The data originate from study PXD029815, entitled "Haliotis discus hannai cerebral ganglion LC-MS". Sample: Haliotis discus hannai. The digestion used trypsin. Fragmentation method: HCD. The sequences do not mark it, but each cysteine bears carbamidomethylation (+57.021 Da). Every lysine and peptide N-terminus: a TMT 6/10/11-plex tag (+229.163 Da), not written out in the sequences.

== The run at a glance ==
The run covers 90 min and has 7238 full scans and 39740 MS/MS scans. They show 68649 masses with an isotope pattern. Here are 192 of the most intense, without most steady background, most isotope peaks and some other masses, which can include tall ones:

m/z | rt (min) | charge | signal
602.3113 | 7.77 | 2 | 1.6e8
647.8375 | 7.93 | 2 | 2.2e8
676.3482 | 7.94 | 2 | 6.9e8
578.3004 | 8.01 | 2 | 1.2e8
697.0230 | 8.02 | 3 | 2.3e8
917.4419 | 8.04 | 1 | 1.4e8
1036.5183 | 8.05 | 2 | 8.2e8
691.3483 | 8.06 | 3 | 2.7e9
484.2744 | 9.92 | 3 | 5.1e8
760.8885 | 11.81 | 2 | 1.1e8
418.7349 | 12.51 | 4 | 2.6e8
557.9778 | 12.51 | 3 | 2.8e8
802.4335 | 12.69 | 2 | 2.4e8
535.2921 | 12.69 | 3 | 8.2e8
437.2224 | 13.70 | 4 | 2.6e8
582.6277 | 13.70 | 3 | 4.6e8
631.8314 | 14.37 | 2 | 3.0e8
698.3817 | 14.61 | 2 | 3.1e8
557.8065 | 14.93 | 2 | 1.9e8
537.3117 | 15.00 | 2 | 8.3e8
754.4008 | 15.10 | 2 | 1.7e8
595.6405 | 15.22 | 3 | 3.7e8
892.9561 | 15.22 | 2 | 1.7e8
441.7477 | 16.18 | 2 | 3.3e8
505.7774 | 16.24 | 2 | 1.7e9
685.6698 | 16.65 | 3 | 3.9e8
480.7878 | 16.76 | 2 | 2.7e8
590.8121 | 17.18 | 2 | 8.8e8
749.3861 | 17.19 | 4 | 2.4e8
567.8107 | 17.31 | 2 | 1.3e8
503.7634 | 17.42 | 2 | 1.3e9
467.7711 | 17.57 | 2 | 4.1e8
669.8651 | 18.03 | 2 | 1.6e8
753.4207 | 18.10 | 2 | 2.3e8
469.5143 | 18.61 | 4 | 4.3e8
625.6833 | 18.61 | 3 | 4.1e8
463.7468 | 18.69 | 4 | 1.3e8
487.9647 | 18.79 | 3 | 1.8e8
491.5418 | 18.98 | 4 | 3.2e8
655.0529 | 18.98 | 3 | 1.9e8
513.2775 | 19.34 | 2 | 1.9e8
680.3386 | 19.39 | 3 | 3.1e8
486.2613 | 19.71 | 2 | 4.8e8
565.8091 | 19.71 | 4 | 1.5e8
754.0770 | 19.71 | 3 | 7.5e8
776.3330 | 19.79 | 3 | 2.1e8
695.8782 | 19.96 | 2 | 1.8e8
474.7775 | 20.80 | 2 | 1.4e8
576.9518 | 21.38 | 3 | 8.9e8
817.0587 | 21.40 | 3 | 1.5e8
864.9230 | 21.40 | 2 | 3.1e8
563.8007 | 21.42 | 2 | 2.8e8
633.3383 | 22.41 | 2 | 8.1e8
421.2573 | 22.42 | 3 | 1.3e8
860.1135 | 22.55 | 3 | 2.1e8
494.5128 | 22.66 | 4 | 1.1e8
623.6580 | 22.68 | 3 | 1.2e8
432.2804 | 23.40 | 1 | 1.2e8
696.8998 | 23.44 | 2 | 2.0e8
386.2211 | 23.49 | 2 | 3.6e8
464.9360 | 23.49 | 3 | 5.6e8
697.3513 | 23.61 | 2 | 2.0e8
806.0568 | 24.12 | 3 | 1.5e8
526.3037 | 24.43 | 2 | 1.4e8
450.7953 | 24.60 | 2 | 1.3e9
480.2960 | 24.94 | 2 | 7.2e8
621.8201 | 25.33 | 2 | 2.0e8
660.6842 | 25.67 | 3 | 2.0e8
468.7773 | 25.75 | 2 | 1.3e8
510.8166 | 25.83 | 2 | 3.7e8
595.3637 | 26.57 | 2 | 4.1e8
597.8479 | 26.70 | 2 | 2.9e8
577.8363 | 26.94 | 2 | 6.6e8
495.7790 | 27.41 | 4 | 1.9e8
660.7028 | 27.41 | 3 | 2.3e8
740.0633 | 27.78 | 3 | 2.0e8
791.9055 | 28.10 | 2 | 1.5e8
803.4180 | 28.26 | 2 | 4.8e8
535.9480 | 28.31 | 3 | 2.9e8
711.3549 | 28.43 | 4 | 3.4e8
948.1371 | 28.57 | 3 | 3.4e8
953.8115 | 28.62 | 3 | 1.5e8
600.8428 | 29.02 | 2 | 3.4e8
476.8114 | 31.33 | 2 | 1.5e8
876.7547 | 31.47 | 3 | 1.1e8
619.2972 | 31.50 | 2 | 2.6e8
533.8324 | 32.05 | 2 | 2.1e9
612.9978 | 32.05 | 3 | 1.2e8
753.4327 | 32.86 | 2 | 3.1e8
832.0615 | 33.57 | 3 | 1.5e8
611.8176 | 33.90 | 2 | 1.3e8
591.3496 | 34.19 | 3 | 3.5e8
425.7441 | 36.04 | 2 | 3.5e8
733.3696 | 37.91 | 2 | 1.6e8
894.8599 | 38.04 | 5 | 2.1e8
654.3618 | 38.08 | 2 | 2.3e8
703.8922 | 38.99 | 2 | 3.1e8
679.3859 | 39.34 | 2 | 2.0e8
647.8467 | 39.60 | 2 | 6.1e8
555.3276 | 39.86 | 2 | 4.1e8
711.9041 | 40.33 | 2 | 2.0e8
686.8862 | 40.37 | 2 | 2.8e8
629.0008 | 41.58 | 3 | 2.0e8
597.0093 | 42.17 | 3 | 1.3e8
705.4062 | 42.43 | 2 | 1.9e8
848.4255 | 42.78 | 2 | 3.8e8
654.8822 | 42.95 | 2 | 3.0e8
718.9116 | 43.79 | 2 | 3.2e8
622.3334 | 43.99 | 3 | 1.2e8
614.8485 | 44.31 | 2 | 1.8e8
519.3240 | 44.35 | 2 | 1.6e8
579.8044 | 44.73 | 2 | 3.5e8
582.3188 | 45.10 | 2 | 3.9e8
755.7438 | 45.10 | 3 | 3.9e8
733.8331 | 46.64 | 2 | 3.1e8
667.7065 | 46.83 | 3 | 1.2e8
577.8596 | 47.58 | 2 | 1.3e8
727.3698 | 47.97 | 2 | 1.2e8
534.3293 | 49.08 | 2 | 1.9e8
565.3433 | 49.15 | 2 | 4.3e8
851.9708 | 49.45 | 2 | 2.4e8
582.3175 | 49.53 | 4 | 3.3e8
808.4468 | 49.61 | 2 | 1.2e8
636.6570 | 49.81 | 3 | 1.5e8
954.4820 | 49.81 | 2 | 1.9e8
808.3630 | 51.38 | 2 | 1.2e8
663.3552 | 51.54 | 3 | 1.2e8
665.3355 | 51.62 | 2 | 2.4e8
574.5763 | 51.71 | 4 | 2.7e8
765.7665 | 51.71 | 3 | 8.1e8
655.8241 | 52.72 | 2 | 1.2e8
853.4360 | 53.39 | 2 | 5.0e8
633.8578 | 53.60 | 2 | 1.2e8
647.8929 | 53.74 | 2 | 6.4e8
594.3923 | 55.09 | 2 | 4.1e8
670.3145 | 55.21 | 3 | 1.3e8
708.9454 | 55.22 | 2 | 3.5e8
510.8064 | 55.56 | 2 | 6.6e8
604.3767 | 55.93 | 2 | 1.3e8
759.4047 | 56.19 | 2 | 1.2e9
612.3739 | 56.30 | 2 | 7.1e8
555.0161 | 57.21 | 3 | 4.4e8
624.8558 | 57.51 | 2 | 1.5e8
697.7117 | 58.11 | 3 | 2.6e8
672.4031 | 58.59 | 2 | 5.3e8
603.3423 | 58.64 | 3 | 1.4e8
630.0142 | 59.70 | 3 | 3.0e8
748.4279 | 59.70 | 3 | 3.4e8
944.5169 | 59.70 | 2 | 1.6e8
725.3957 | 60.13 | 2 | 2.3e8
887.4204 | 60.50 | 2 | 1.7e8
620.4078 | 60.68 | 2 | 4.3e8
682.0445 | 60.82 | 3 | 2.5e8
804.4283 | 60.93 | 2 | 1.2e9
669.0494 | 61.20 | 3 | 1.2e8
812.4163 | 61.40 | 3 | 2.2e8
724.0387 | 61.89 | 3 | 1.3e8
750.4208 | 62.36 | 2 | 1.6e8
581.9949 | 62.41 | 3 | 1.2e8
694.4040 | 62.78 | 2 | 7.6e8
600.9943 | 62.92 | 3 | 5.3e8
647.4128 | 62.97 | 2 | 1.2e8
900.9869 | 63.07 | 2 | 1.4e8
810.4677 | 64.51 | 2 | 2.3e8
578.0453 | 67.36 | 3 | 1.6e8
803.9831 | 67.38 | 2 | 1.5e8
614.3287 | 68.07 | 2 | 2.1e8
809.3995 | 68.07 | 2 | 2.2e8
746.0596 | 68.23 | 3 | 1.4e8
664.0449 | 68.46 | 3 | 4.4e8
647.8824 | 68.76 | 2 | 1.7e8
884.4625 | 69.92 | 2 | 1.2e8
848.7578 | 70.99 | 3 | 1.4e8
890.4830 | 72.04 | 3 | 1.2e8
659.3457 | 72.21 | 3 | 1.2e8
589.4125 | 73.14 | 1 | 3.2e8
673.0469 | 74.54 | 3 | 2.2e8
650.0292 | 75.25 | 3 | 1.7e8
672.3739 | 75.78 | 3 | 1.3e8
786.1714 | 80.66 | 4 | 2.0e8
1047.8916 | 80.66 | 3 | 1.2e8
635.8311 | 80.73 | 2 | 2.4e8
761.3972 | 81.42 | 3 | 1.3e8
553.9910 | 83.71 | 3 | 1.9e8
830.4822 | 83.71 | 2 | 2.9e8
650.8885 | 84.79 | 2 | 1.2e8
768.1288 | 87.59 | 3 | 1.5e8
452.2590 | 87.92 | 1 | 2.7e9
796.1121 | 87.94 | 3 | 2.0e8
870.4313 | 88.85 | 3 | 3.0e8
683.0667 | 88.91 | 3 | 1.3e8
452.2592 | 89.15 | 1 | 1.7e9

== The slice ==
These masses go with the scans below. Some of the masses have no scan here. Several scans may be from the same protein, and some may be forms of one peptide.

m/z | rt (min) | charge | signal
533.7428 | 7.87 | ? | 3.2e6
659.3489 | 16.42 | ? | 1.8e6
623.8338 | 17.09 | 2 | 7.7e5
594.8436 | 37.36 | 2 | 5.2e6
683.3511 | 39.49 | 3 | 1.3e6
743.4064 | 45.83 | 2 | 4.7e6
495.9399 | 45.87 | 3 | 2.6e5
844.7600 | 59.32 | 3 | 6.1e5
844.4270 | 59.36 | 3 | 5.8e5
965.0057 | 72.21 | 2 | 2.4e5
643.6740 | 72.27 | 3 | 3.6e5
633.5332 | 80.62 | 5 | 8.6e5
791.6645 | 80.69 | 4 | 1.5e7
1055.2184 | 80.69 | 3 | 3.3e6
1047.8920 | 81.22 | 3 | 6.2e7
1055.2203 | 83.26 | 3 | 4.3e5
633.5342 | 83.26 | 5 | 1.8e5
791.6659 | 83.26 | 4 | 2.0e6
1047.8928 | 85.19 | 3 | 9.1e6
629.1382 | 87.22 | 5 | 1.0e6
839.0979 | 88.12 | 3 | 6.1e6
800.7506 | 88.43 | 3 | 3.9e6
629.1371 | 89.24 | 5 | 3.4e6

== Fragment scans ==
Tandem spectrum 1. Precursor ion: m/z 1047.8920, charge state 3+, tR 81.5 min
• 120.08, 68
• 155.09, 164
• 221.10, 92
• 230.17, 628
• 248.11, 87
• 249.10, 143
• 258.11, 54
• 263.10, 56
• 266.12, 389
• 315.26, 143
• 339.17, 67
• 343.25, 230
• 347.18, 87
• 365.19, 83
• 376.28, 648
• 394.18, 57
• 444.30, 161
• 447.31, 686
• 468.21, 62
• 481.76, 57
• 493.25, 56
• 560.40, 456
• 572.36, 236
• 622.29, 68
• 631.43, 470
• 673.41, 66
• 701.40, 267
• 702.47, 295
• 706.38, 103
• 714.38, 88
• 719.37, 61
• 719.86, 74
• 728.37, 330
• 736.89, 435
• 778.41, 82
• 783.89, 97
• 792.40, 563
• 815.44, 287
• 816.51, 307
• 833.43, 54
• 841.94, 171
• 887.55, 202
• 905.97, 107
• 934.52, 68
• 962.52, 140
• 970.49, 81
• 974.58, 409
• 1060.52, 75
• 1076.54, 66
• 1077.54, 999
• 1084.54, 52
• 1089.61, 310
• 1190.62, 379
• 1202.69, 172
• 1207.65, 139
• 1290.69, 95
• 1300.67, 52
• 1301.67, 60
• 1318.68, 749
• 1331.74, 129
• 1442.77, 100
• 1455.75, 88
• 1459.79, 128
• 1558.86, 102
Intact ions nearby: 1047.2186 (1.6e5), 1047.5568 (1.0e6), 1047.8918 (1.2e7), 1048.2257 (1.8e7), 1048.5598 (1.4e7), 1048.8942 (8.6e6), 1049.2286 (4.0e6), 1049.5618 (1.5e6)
Putative peptide: LTQENFDLQHQVQELDSANAALAK
Match confidence: 99%
Protein: Paramyosin (A0A286QYA2, Haliotis discus)
What each peak is:
376.28,y_1
447.31,y_2
560.40,y_3
631.43,y_4
702.47,y_5
816.51,y_6
887.55,y_7
974.58,y_8
1089.61,y_9
1202.69,y_10
1331.74,y_11
1459.79,y_12
1558.86,y_13
343.25,b_1
444.30,b_2
572.36,b_3
701.40,b_4
815.44,b_5
962.52,b_6
1077.54,b_7
1190.62,b_8
1318.68,b_9
1455.75,b_10
728.37,b_10^2+
792.40,b_11^2+
841.94,b_12^2+
905.97,b_13^2+
970.49,b_14^2+
1084.54,b_16^2+
1442.77,y_12-NH3
1060.52,b_7-NH3
1300.67,b_9-H2O
1301.67,b_9-NH3
719.37,b_10-H2O^2+
719.86,b_10-NH3^2+
783.89,b_11-NH3^2+
833.43,b_12-NH3^2+
315.26,a_1
673.41,a_4
934.52,a_6
1290.69,a_9
258.11,internal QE
263.10,internal FD
266.12,internal QH
365.19,internal HQV
394.18,internal QHQ
493.25,internal QHQV
120.08,F immonium
230.17,whole tag

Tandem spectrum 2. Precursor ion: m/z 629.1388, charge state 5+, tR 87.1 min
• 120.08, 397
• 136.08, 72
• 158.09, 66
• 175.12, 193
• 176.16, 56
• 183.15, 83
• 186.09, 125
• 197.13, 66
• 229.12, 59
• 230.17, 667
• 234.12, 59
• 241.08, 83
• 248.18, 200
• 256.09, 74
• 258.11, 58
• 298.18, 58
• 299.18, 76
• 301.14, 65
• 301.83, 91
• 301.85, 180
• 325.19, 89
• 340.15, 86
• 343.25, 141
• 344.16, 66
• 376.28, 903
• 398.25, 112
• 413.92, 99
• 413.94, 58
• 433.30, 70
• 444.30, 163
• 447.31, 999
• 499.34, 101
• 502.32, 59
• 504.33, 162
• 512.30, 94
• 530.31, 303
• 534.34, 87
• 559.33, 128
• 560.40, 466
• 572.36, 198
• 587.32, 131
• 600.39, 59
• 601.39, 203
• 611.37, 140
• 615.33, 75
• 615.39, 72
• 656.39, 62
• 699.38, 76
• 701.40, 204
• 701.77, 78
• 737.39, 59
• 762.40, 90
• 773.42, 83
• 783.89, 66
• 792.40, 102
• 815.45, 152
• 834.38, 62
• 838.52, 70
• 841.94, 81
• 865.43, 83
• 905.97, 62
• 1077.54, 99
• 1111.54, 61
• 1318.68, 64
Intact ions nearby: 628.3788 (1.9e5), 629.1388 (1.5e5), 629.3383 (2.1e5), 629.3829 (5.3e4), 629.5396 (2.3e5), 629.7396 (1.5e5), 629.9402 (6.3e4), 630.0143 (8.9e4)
The same neutral mass as scan 1, at another charge, but 6 min later. The peaks in common include that scan's b_7, b_9, b_11^2+, b_12^2+, b_13^2+, y_1, y_2 and y_3.
Putative peptide: LTQENFDLQHQVQELDSANAALAK
Match confidence: 99%
Protein: Paramyosin (A0A286QYA2, Haliotis discus)
What each peak is:
376.28,y_1
447.31,y_2
560.40,y_3
343.25,b_1
444.30,b_2
572.36,b_3
701.40,b_4
815.45,b_5
1077.54,b_7
1318.68,b_9
792.40,b_11^2+
841.94,b_12^2+
905.97,b_13^2+
783.89,b_11-NH3^2+
158.09,internal AN-CO
186.09,internal AN
229.12,internal DL
258.11,internal QE
344.16,internal SANA
120.08,F immonium
230.17,whole tag

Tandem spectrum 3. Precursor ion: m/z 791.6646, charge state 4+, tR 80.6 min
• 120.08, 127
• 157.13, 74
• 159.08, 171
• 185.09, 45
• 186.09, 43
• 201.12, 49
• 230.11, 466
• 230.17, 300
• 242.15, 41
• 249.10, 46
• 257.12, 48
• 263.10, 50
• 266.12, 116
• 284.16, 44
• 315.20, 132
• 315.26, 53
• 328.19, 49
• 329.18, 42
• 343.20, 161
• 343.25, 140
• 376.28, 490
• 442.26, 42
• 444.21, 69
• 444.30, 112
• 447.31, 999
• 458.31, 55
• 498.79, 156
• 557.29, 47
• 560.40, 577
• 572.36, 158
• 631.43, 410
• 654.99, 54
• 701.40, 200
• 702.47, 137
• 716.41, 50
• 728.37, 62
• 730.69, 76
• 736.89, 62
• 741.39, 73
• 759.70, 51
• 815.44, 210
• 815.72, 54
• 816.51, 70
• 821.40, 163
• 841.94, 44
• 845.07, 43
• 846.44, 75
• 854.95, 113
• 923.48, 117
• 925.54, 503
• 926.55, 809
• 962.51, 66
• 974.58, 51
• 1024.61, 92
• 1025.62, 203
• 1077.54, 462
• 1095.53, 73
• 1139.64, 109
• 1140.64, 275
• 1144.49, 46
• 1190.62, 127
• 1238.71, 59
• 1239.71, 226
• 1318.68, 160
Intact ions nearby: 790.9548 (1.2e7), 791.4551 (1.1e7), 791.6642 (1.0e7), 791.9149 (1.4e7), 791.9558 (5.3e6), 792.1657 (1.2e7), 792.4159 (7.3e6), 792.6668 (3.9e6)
Relative to scan 2, this peptide measures about 21.97 Da heavier. The peaks in common include that scan's b_4, b_5, b_7, b_9, b_12^2+, y_1, y_2 and y_3.
Putative peptide: LTQENFDLQHQVQELDSANAALAK and a sodium ion in place of a proton (+21.982 Da), position not fixed by the fragments
Match confidence: 90%
Protein: Paramyosin (A0A286QYA2, Haliotis discus)
What each peak is:
376.28,y_1
447.31,y_2
560.40,y_3
631.43,y_4
702.47,y_5
816.51,y_6
974.58,y_8
741.39,y_12^2+
854.95,y_14^2+
923.48,y_15^2+
343.25,b_1
444.30,b_2
572.36,b_3
701.40,b_4
815.44,b_5
962.51,b_6
1077.54,b_7
1190.62,b_8
1318.68,b_9
728.37,b_10^2+
841.94,b_12^2+
1095.53,b_16^2+
846.44,y_14-NH3^2+
315.26,a_1
159.08,internal SA
186.09,internal AN
230.11,internal TQ
242.15,internal LQ
257.12,internal ANA
263.10,internal FD
266.12,internal QH
120.08,F immonium
230.17,whole tag

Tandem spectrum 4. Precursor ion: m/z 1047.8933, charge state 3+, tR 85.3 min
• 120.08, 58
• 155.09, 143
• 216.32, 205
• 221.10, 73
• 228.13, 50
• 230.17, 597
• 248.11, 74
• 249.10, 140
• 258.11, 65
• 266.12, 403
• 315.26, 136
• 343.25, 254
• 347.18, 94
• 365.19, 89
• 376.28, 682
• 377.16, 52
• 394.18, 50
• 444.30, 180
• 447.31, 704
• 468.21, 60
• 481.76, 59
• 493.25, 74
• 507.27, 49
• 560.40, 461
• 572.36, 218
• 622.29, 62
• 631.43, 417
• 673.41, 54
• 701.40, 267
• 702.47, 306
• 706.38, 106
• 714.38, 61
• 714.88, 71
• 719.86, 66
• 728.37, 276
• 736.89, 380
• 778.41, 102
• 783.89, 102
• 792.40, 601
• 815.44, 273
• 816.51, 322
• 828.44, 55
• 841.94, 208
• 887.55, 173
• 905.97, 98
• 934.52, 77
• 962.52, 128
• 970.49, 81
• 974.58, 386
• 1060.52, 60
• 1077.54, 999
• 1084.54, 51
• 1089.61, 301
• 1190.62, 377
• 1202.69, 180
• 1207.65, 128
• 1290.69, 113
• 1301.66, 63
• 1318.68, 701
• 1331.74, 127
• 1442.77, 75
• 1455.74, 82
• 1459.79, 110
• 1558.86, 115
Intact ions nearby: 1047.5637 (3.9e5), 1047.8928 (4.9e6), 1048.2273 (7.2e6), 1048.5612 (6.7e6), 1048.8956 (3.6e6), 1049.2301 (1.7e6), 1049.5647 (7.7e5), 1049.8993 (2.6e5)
Same neutral mass as scan 2, at another charge, but 2 min earlier. Recurring here: scan 2's b_7, b_9, b_11^2+, b_12^2+, b_13^2+, y_1, y_2 and y_3.
Putative peptide: LTQENFDLQHQVQELDSANAALAK
Match confidence: 99%
Protein: Paramyosin (A0A286QYA2, Haliotis discus)
What each peak is:
376.28,y_1
447.31,y_2
560.40,y_3
631.43,y_4
702.47,y_5
816.51,y_6
887.55,y_7
974.58,y_8
1089.61,y_9
1202.69,y_10
1331.74,y_11
1459.79,y_12
1558.86,y_13
343.25,b_1
444.30,b_2
572.36,b_3
701.40,b_4
815.44,b_5
962.52,b_6
1077.54,b_7
1190.62,b_8
1318.68,b_9
1455.74,b_10
728.37,b_10^2+
792.40,b_11^2+
841.94,b_12^2+
905.97,b_13^2+
970.49,b_14^2+
1084.54,b_16^2+
1442.77,y_12-NH3
1060.52,b_7-NH3
1301.66,b_9-NH3
719.86,b_10-NH3^2+
783.89,b_11-NH3^2+
315.26,a_1
673.41,a_4
934.52,a_6
1290.69,a_9
228.13,internal QV
258.11,internal QE
266.12,internal QH
365.19,internal HQV
394.18,internal QHQ
493.25,internal QHQV
507.27,internal LQHQ
120.08,F immonium
230.17,whole tag

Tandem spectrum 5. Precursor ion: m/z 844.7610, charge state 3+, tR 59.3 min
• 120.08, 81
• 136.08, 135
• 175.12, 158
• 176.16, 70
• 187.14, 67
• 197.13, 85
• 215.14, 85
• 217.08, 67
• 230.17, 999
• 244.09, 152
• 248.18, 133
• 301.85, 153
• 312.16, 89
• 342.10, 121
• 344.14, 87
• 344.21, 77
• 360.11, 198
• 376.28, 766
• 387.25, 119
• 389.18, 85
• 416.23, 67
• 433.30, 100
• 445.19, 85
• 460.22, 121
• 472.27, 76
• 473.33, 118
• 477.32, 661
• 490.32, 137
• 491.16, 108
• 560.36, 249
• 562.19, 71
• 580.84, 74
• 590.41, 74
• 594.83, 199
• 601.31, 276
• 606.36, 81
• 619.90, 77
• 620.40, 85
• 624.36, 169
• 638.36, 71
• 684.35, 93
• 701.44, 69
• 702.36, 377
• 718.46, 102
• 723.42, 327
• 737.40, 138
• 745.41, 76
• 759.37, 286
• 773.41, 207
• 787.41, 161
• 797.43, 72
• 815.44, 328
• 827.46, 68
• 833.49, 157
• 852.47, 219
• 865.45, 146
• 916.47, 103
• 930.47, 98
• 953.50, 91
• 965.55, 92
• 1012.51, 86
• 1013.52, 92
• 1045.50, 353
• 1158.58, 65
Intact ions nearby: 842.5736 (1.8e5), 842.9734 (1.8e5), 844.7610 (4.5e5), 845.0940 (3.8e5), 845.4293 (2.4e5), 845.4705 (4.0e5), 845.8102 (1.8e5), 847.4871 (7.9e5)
Putative peptide: NQETIN[Deamidated]DLTDQLEYM[Oxidation]TK with an M+1 precursor
Match confidence: 90%
Protein: Paramyosin (A0A286QYA2, Haliotis discus)
What each peak is:
376.28,y_1
477.32,y_2
624.36,y_3
787.41,y_4
916.47,y_5
344.21,b_1
472.27,b_2
601.31,b_3
702.36,b_4
815.44,b_5
930.47,b_6
1045.50,b_7
1158.58,b_8
560.36,y_3-CH4SO
723.42,y_4-CH4SO
852.47,y_5-CH4SO
965.55,y_6-CH4SO
1012.51,y_6-NH3
684.35,b_4-H2O
797.43,b_5-H2O
344.14,internal IN[Deamidated]D
445.19,internal TIN[Deamidated]D
136.08,Y immonium
230.17,whole tag
1013.52,y_6-NH3 M+1

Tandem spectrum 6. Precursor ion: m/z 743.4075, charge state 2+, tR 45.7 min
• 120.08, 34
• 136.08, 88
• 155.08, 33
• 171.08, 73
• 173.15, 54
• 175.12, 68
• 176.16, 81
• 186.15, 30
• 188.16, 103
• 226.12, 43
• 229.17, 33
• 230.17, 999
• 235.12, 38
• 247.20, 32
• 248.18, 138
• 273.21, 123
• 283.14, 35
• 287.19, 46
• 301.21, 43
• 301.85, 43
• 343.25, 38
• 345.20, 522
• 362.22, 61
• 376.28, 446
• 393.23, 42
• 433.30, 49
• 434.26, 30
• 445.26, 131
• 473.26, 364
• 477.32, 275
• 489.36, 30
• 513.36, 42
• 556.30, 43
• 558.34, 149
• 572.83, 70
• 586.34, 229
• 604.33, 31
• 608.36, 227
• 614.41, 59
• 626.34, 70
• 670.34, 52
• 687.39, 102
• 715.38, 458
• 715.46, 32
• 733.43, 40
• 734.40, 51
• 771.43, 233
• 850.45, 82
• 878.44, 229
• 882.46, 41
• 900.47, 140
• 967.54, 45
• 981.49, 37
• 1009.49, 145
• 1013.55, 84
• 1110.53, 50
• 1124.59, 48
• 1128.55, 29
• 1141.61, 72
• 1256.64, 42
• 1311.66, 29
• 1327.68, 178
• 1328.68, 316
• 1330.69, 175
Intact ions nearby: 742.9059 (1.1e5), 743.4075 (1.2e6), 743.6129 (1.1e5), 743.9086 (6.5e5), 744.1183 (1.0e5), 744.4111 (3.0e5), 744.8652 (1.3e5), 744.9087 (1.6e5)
Putative peptide: DQLEYMTK
Match confidence: 99%
Protein: Paramyosin (A0A286QYA2, Haliotis discus)
What each peak is:
376.28,y_1
477.32,y_2
608.36,y_3
771.43,y_4
900.47,y_5
1013.55,y_6
1141.61,y_7
345.20,b_1
473.26,b_2
586.34,b_3
715.38,b_4
878.44,b_5
1009.49,b_6
1110.53,b_7
882.46,y_5-H2O
1124.59,y_7-NH3
445.26,a_2
558.34,a_3
687.39,a_4
850.45,a_5
981.49,a_6
734.40,precursor-H2O^2+
136.08,Y immonium
230.17,whole tag

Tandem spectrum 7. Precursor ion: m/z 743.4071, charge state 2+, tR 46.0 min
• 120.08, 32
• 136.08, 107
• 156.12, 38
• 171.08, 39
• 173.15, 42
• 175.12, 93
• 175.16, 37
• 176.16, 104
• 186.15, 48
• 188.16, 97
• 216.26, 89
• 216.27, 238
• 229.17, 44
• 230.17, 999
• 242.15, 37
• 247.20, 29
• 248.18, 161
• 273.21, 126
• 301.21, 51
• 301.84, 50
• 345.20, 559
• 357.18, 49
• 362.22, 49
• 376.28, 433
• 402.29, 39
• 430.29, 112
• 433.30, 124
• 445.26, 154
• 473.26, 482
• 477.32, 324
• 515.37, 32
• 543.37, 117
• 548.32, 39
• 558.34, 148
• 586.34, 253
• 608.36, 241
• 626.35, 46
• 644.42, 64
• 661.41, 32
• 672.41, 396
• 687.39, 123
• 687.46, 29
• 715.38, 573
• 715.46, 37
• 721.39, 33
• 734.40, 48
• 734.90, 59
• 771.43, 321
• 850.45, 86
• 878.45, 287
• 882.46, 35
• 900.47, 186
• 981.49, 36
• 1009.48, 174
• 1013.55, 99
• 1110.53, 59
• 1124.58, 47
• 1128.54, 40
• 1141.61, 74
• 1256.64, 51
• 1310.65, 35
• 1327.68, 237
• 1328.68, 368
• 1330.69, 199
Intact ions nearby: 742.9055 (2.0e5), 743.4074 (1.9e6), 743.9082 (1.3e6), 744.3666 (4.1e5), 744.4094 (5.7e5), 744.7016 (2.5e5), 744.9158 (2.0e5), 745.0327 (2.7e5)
Same precursor as scan 6 and at about the same time. The peaks in common include that scan's b_7, y_1, y_2, y_3, y_4, y_5, y_6 and y_7.
Putative peptide: DQLEYMTK
Match confidence: 99%
Protein: Paramyosin (A0A286QYA2, Haliotis discus)
What each peak is:
376.28,y_1
477.32,y_2
608.36,y_3
771.43,y_4
900.47,y_5
1013.55,y_6
1141.61,y_7
345.20,b_1
473.26,b_2
586.34,b_3
715.38,b_4
878.45,b_5
1009.48,b_6
1110.53,b_7
882.46,y_5-H2O
1124.58,y_7-NH3
445.26,a_2
558.34,a_3
687.39,a_4
850.45,a_5
981.49,a_6
734.40,precursor-H2O^2+
734.90,precursor-NH3^2+
242.15,internal QL
136.08,Y immonium
230.17,whole tag

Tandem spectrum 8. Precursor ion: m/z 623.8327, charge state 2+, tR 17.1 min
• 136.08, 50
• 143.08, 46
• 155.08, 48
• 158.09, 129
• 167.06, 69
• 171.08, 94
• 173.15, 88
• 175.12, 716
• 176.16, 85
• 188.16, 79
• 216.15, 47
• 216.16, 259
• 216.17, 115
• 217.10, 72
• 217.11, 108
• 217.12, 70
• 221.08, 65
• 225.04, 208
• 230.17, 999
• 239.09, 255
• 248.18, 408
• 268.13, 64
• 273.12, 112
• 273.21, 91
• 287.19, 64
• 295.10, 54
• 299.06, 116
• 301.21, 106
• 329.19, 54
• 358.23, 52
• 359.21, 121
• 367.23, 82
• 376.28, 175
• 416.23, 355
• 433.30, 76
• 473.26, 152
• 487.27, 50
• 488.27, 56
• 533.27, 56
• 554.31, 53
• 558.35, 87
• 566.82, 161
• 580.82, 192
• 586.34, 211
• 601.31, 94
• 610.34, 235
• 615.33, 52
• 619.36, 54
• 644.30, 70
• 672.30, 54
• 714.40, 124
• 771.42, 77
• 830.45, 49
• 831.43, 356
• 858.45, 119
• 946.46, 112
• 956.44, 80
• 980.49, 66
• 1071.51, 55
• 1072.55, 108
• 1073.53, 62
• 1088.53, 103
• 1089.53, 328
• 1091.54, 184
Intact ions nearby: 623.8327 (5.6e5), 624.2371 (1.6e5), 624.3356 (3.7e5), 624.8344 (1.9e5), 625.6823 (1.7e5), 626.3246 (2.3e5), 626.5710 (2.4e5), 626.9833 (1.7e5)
Putative peptide: ADGLQGSVDR
Match confidence: 99%
Protein: Paramyosin (A0A286QYA2, Haliotis discus)
What each peak is:
175.12,y_1
533.27,y_5
831.43,y_8
946.46,y_9
301.21,b_1
416.23,b_2
473.26,b_3
586.34,b_4
714.40,b_5
771.42,b_6
858.45,b_7
1072.55,b_9
158.09,y_1-NH3
273.12,y_2-NH3
644.30,y_6-NH3
273.21,a_1
558.35,a_4
830.45,a_7
230.17,whole tag

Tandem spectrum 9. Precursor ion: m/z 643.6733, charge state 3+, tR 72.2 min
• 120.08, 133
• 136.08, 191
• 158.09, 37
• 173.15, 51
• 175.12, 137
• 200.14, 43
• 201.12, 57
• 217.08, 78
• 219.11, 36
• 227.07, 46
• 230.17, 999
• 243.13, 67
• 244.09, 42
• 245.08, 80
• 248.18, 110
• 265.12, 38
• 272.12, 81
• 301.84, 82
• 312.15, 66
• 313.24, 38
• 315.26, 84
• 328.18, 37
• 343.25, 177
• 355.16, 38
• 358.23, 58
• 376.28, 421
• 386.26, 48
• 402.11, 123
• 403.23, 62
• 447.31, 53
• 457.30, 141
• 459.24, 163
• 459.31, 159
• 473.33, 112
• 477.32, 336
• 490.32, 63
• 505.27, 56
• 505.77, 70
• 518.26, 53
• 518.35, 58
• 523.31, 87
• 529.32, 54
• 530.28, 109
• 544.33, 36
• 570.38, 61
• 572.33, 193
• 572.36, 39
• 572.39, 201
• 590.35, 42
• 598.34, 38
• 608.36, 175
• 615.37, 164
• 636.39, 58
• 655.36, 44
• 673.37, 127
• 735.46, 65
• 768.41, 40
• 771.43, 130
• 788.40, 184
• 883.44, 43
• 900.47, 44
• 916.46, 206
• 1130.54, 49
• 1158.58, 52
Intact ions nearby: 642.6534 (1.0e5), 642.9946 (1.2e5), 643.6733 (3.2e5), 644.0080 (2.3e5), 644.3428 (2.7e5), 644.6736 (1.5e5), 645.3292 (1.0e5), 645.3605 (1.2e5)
Against scan 6, this peptide measures about 443.20 Da heavier. The peaks in common include that scan's y_1, y_2, y_3, y_4 and y_5. Shifted by that mass: that scan's b_1 to 788.40 (b_5 here), b_2 to 916.46 (b_6 here), b_4 to 1158.58 (b_8 here).
Putative peptide: NDLTDQLEYMTK
Match confidence: 99%
Protein: Paramyosin (A0A286QYA2, Haliotis discus)
What each peak is:
376.28,y_1
477.32,y_2
608.36,y_3
771.43,y_4
900.47,y_5
459.24,b_2
572.33,b_3
673.37,b_4
788.40,b_5
916.46,b_6
1158.58,b_8
459.31,y_2-H2O
590.35,y_3-H2O
883.44,y_5-NH3
655.36,b_4-H2O
544.33,a_3
136.08,Y immonium
230.17,whole tag

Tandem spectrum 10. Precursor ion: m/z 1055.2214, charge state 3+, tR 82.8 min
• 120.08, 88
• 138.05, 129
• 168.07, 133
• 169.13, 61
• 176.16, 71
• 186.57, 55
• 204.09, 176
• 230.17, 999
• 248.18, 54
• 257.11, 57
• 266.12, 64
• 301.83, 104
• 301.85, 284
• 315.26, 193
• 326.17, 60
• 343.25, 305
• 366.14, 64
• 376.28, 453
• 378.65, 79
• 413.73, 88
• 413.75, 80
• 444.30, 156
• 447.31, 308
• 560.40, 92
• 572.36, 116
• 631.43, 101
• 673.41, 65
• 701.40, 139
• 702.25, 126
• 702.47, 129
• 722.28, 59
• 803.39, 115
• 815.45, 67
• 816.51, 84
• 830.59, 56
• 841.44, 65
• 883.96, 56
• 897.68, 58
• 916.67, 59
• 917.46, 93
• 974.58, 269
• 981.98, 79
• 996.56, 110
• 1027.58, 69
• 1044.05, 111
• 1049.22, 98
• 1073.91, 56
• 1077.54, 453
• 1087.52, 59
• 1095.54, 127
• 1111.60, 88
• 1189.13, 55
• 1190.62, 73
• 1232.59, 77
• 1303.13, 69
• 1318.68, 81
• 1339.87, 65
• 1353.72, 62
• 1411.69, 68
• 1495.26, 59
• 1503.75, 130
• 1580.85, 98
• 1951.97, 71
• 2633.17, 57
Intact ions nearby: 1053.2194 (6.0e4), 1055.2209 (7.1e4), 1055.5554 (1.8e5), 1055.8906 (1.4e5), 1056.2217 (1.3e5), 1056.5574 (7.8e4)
The same neutral mass as scan 3, at another charge, but 2 min later. A modification may sit on another residue here, which would move the fragments between the two sites. The peaks in common include scan 3's b_16^2+, y_1, y_2, y_3, y_4, y_5, y_6 and y_8.
Putative peptide: LTQENFDLQHQVQELDSANAALAK + a sodium ion in place of a proton (+21.982 Da) (site open)
Match confidence: 90%
Protein: Paramyosin (A0A286QYA2, Haliotis discus)
What each peak is:
376.28,y_1
447.31,y_2
560.40,y_3
631.43,y_4
702.47,y_5
816.51,y_6
974.58,y_8
1111.60,y_9
1353.72,y_11
1580.85,y_13
1044.05,y_17^2+
343.25,b_1
444.30,b_2
572.36,b_3
701.40,b_4
815.45,b_5
1077.54,b_7
1190.62,b_8
1318.68,b_9
1095.54,b_16^2+
315.26,a_1
673.41,a_4
1049.22,precursor-H2O^3+
266.12,internal QH
120.08,F immonium
230.17,whole tag

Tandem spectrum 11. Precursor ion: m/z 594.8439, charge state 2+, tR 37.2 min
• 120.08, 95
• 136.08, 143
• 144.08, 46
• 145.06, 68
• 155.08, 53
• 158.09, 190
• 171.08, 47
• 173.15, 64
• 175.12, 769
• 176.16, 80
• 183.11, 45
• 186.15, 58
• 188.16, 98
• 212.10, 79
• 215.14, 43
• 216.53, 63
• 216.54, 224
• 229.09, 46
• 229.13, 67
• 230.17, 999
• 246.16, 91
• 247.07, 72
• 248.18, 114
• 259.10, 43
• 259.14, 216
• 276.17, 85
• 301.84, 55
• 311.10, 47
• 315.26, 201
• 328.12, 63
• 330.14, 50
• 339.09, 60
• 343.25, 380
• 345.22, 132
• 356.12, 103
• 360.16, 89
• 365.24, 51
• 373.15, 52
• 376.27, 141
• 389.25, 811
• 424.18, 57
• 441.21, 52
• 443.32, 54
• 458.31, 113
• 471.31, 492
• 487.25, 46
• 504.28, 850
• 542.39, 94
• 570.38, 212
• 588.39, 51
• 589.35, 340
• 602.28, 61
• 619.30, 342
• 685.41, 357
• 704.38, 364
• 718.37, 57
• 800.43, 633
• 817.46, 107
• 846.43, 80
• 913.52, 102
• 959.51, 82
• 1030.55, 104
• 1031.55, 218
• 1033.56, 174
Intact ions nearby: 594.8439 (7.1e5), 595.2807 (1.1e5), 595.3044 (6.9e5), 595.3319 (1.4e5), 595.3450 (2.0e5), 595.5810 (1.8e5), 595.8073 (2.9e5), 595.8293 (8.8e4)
Putative peptide: LQVDDLTR
Match confidence: 99%
Protein: Paramyosin (A0A286QYA2, Haliotis discus)
What each peak is:
175.12,y_1
276.17,y_2
389.25,y_3
504.28,y_4
619.30,y_5
718.37,y_6
846.43,y_7
343.25,b_1
471.31,b_2
570.38,b_3
685.41,b_4
800.43,b_5
913.52,b_6
158.09,y_1-NH3
259.14,y_2-NH3
487.25,y_4-NH3
602.28,y_5-NH3
315.26,a_1
443.32,a_2
542.39,a_3
215.14,internal LT
230.17,whole tag

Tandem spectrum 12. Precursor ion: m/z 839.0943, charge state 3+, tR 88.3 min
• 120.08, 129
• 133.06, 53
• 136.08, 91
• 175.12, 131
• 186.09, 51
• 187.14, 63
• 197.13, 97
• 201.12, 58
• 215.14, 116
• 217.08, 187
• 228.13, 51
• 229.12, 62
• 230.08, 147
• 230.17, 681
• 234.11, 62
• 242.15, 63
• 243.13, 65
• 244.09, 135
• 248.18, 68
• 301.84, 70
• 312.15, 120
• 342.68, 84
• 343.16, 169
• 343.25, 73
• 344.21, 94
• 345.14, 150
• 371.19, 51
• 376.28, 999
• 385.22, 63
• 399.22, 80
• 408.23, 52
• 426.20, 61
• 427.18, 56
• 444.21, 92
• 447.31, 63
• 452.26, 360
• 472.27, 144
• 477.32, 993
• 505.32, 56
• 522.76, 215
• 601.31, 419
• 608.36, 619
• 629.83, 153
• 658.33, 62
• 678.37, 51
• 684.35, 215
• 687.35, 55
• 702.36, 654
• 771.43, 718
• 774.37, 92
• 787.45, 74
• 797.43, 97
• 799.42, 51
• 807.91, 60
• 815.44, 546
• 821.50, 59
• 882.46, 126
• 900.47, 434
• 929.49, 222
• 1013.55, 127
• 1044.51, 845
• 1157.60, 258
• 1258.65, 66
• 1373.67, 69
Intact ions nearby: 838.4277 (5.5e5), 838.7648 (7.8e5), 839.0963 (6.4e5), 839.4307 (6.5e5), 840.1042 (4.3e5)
Putative peptide: NQETINDLTDQLEYMTK with an M+1 precursor
Match confidence: 50%
Also possible: NQETINDLTDQ[Deamidated]LEYMTK (40%)
A deamidated peptide is hard to tell from a heavier isotope of the unmodified one.
Protein: Paramyosin (A0A286QYA2, Haliotis discus)
What each peak is (top candidate):
376.28,y_1
477.32,y_2
608.36,y_3
771.43,y_4
900.47,y_5
1013.55,y_6
344.21,b_1
472.27,b_2
601.31,b_3
702.36,b_4
815.44,b_5
929.49,b_6
1044.51,b_7
1157.60,b_8
1258.65,b_9
1373.67,b_10
882.46,y_5-H2O
684.35,b_4-H2O
797.43,b_5-H2O
787.45,a_5
187.14,internal TI-CO
197.13,internal TI-H2O
201.12,internal DL-CO
215.14,internal TI
217.08,internal TD
228.13,internal IN
229.12,internal DL
230.08,internal ND
242.15,internal QL
243.13,internal LE
244.09,internal DQ
343.16,internal IND
345.14,internal TDQ
371.19,internal QLE
444.21,internal TIND
136.08,Y immonium
230.17,whole tag

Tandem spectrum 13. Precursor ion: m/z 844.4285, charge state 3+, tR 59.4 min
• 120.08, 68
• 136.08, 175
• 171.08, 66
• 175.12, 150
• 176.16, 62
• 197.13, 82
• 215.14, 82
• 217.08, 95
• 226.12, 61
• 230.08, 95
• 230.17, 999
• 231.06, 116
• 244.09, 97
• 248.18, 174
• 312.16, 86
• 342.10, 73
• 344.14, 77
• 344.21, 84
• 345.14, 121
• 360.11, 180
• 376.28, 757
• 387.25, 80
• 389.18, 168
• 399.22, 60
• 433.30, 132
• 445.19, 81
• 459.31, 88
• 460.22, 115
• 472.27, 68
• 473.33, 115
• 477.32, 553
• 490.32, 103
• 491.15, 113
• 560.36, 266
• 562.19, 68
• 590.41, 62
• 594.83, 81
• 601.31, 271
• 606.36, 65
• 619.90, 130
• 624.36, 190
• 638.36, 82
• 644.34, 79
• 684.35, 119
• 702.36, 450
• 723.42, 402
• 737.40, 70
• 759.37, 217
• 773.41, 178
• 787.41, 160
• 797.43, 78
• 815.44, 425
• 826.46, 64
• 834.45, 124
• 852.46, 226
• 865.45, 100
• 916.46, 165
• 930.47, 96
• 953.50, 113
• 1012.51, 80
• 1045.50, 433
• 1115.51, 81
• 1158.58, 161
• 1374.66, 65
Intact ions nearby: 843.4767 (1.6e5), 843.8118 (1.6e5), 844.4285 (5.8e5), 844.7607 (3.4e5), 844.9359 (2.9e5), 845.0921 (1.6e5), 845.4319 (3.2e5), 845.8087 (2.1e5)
Putative peptide: NQETIN[Deamidated]DLTDQLEYM[Oxidation]TK
Match confidence: 99%
Protein: Paramyosin (A0A286QYA2, Haliotis discus)
What each peak is:
376.28,y_1
477.32,y_2
624.36,y_3
787.41,y_4
916.46,y_5
344.21,b_1
472.27,b_2
601.31,b_3
702.36,b_4
815.44,b_5
930.47,b_6
1045.50,b_7
1158.58,b_8
1374.66,b_10
459.31,y_2-H2O
560.36,y_3-CH4SO
723.42,y_4-CH4SO
852.46,y_5-CH4SO
1012.51,y_6-NH3
684.35,b_4-H2O
797.43,b_5-H2O
197.13,internal TI-H2O
215.14,internal TI
217.08,internal TD
231.06,internal N[Deamidated]D
244.09,internal DQ
344.14,internal IN[Deamidated]D
345.14,internal TDQ
445.19,internal TIN[Deamidated]D
136.08,Y immonium
230.17,whole tag

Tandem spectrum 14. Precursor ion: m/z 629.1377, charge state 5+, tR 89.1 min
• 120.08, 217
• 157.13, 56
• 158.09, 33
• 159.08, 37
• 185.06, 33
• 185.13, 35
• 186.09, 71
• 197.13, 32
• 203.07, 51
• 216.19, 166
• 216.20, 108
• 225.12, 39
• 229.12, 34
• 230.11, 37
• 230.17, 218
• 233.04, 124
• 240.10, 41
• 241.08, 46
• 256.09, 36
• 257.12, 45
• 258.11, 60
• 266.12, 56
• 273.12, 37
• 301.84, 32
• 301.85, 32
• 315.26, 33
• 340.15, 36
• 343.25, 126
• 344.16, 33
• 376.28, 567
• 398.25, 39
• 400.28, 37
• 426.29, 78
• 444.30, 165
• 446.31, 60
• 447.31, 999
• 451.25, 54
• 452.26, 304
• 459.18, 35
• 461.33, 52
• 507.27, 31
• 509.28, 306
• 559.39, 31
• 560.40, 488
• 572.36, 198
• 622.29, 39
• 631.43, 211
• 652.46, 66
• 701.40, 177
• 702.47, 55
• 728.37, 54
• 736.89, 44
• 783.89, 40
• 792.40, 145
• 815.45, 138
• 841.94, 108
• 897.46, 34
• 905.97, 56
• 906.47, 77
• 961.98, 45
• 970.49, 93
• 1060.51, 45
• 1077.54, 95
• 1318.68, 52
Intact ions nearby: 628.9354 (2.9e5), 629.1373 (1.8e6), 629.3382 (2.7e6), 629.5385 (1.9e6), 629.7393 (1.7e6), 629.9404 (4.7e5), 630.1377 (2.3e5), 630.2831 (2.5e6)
Same neutral mass as scan 1, at another charge, but 8 min later. The peaks in common include scan 1's b_12^2+, b_13^2+, b_14^2+, y_1, y_2, y_3, y_4 and y_5.
Putative peptide: LTQENFDLQHQVQELDSANAALAK
Match confidence: 99%
Protein: Paramyosin (A0A286QYA2, Haliotis discus)
What each peak is:
376.28,y_1
447.31,y_2
560.40,y_3
631.43,y_4
702.47,y_5
343.25,b_1
444.30,b_2
572.36,b_3
701.40,b_4
815.45,b_5
1077.54,b_7
1318.68,b_9
728.37,b_10^2+
792.40,b_11^2+
841.94,b_12^2+
905.97,b_13^2+
970.49,b_14^2+
426.29,b_2-H2O
1060.51,b_7-NH3
783.89,b_11-NH3^2+
897.46,b_13-NH3^2+
961.98,b_14-NH3^2+
315.26,a_1
157.13,internal AL-CO
158.09,internal AN-CO
159.08,internal SA
185.06,internal DS-H2O
185.13,internal AL
186.09,internal AN
203.07,internal DS
229.12,internal DL
230.11,internal TQ
240.10,internal QE-H2O
257.12,internal ANA
258.11,internal QE
266.12,internal QH
273.12,internal SAN
344.16,internal SANA
507.27,internal LQHQ
120.08,F immonium
230.17,whole tag
906.47,b_13^2+ M+1

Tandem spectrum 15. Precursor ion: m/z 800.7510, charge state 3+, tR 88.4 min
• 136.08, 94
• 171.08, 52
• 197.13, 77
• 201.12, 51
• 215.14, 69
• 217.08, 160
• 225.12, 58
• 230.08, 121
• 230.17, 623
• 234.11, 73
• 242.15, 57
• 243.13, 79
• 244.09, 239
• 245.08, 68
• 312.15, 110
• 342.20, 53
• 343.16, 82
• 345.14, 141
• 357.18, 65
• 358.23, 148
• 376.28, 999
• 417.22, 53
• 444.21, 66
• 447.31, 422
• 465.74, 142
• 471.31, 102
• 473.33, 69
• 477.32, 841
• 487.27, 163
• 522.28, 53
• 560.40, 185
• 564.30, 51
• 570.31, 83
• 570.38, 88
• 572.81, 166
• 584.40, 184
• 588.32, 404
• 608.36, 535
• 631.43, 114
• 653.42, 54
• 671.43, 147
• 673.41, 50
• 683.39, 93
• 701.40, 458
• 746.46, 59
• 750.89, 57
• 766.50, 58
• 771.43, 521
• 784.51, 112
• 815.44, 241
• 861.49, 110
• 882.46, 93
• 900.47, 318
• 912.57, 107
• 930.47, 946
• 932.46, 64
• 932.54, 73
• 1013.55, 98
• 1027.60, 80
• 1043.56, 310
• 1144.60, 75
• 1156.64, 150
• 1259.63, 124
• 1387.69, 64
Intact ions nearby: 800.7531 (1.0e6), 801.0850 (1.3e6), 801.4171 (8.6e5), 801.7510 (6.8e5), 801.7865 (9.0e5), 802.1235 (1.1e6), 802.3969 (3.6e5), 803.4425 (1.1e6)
Relative to scan 9, the neutral mass is about 471.23 Da heavier. Shared peaks include that scan's y_1, y_2, y_3, y_4 and y_5. Shifted by that mass: scan 9's b_2 to 930.47 (b_6 here), b_3 to 1043.56 (b_7 here), b_4 to 1144.60 (b_8 here), b_5 to 1259.63 (b_9 here), b_6 to 1387.69 (b_10 here).
Putative peptide: QETINDLTDQLEYMTK
Match confidence: 99%
Protein: Paramyosin (A0A286QYA2, Haliotis discus)
What each peak is:
376.28,y_1
477.32,y_2
608.36,y_3
771.43,y_4
900.47,y_5
1013.55,y_6
358.23,b_1
487.27,b_2
588.32,b_3
701.40,b_4
815.44,b_5
930.47,b_6
1043.56,b_7
1144.60,b_8
1259.63,b_9
1387.69,b_10
882.46,y_5-H2O
570.31,b_3-H2O
683.39,b_4-H2O
673.41,a_4
197.13,internal TI-H2O
215.14,internal TI
217.08,internal TD
225.12,internal LE-H2O
230.08,internal ND
242.15,internal QL
243.13,internal LE
244.09,internal DQ
343.16,internal IND
345.14,internal TDQ
357.18,internal DQL
444.21,internal TIND
136.08,Y immonium
230.17,whole tag

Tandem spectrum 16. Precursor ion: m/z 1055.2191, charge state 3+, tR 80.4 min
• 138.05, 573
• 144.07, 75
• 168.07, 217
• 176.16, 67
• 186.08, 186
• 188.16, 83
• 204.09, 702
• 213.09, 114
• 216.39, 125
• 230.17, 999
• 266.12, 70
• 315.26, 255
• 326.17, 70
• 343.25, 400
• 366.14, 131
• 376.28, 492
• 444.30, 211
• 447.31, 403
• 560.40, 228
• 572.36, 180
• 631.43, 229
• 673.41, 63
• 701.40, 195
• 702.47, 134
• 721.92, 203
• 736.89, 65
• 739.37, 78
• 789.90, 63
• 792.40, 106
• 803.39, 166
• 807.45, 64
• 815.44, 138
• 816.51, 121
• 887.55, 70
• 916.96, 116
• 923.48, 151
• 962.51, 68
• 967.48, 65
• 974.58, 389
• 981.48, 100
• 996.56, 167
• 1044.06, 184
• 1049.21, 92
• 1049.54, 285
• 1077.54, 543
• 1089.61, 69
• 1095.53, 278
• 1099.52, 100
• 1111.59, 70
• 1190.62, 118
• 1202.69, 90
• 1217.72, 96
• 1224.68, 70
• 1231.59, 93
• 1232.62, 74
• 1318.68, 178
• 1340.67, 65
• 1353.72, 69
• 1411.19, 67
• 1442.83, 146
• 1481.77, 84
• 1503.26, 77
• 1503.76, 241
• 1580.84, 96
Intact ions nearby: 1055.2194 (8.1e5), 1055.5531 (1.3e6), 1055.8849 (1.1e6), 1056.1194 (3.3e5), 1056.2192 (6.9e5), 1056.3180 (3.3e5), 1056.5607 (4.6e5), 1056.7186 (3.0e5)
The same neutral mass as scan 3, at another charge and at about the same time. The peaks in common include scan 3's y_1, y_2, y_3, y_4, y_5, y_6, y_8 and y_15^2+.
Putative peptide: LTQENFDLQHQVQELDSANAALAK with a sodium ion in place of a proton (+21.982 Da); the site is not settled
Match confidence: 90%
Protein: Paramyosin (A0A286QYA2, Haliotis discus)
What each peak is:
376.28,y_1
447.31,y_2
560.40,y_3
631.43,y_4
702.47,y_5
816.51,y_6
887.55,y_7
974.58,y_8
1089.61,y_9
1202.69,y_10
1353.72,y_11
1481.77,y_12
1580.84,y_13
923.48,y_15^2+
1044.06,y_17^2+
1411.19,y_23^2+
343.25,b_1
444.30,b_2
572.36,b_3
701.40,b_4
815.44,b_5
962.51,b_6
1077.54,b_7
1190.62,b_8
1318.68,b_9
792.40,b_11^2+
981.48,b_14^2+
1095.53,b_16^2+
1231.59,b_19^2+
315.26,a_1
673.41,a_4
1049.21,precursor-H2O^3+
1049.54,precursor-NH3^3+
266.12,internal QH
230.17,whole tag

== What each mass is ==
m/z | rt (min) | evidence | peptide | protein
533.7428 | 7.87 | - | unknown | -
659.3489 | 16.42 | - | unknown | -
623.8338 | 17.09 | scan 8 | ADGLQGSVDR | Paramyosin (A0A286QYA2)
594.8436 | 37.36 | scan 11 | LQVDDLTR | Paramyosin (A0A286QYA2)
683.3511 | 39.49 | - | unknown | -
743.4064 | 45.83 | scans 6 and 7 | DQLEYMTK | Paramyosin (A0A286QYA2)
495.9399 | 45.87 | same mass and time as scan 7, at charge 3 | DQLEYMTK | Paramyosin (A0A286QYA2)
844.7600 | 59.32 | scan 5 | NQETIN[Deamidated]DLTDQLEYM[Oxidation]TK with an M+1 precursor | Paramyosin (A0A286QYA2)
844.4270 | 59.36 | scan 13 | NQETIN[Deamidated]DLTDQLEYM[Oxidation]TK | Paramyosin (A0A286QYA2)
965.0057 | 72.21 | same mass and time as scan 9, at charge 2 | NDLTDQLEYMTK | Paramyosin (A0A286QYA2)
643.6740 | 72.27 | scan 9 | NDLTDQLEYMTK | Paramyosin (A0A286QYA2)
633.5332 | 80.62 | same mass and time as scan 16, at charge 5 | LTQENFDLQHQVQELDSANAALAK with a sodium ion in place of a proton (+21.982 Da); the site is not settled | Paramyosin (A0A286QYA2)
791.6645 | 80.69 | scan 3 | LTQENFDLQHQVQELDSANAALAK with a sodium ion in place of a proton (+21.982 Da) (unlocalised) | Paramyosin (A0A286QYA2)
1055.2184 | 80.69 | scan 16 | LTQENFDLQHQVQELDSANAALAK + a sodium ion in place of a proton (+21.982 Da) (site open) | Paramyosin (A0A286QYA2)
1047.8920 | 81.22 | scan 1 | LTQENFDLQHQVQELDSANAALAK | Paramyosin (A0A286QYA2)
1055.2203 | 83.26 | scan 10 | LTQENFDLQHQVQELDSANAALAK and a sodium ion in place of a proton (+21.982 Da), position not fixed by the fragments | Paramyosin (A0A286QYA2)
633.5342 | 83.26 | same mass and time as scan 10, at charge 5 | LTQENFDLQHQVQELDSANAALAK + a sodium ion in place of a proton (+21.982 Da) (site open) | Paramyosin (A0A286QYA2)
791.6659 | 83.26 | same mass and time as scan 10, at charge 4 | LTQENFDLQHQVQELDSANAALAK, carrying a sodium ion in place of a proton (+21.982 Da) at an undetermined site | Paramyosin (A0A286QYA2)
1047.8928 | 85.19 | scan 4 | LTQENFDLQHQVQELDSANAALAK | Paramyosin (A0A286QYA2)
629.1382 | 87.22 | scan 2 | LTQENFDLQHQVQELDSANAALAK | Paramyosin (A0A286QYA2)
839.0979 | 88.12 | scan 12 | NQETINDLTDQLEYMTK with an M+1 precursor (uncertain) | Paramyosin (A0A286QYA2)
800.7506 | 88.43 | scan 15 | QETINDLTDQLEYMTK | Paramyosin (A0A286QYA2)
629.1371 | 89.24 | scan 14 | LTQENFDLQHQVQELDSANAALAK | Paramyosin (A0A286QYA2)

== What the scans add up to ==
- Scans 1, 2, 3, 4, 5, 6, 7, 8, 9, 10, 11, 12, 13, 14, 15 and 16: 7 peptides of Paramyosin (A0A286QYA2, Haliotis discus). These scans cover residues 118-134, 171-180, 183-190 and 202-225 of its 860 residues.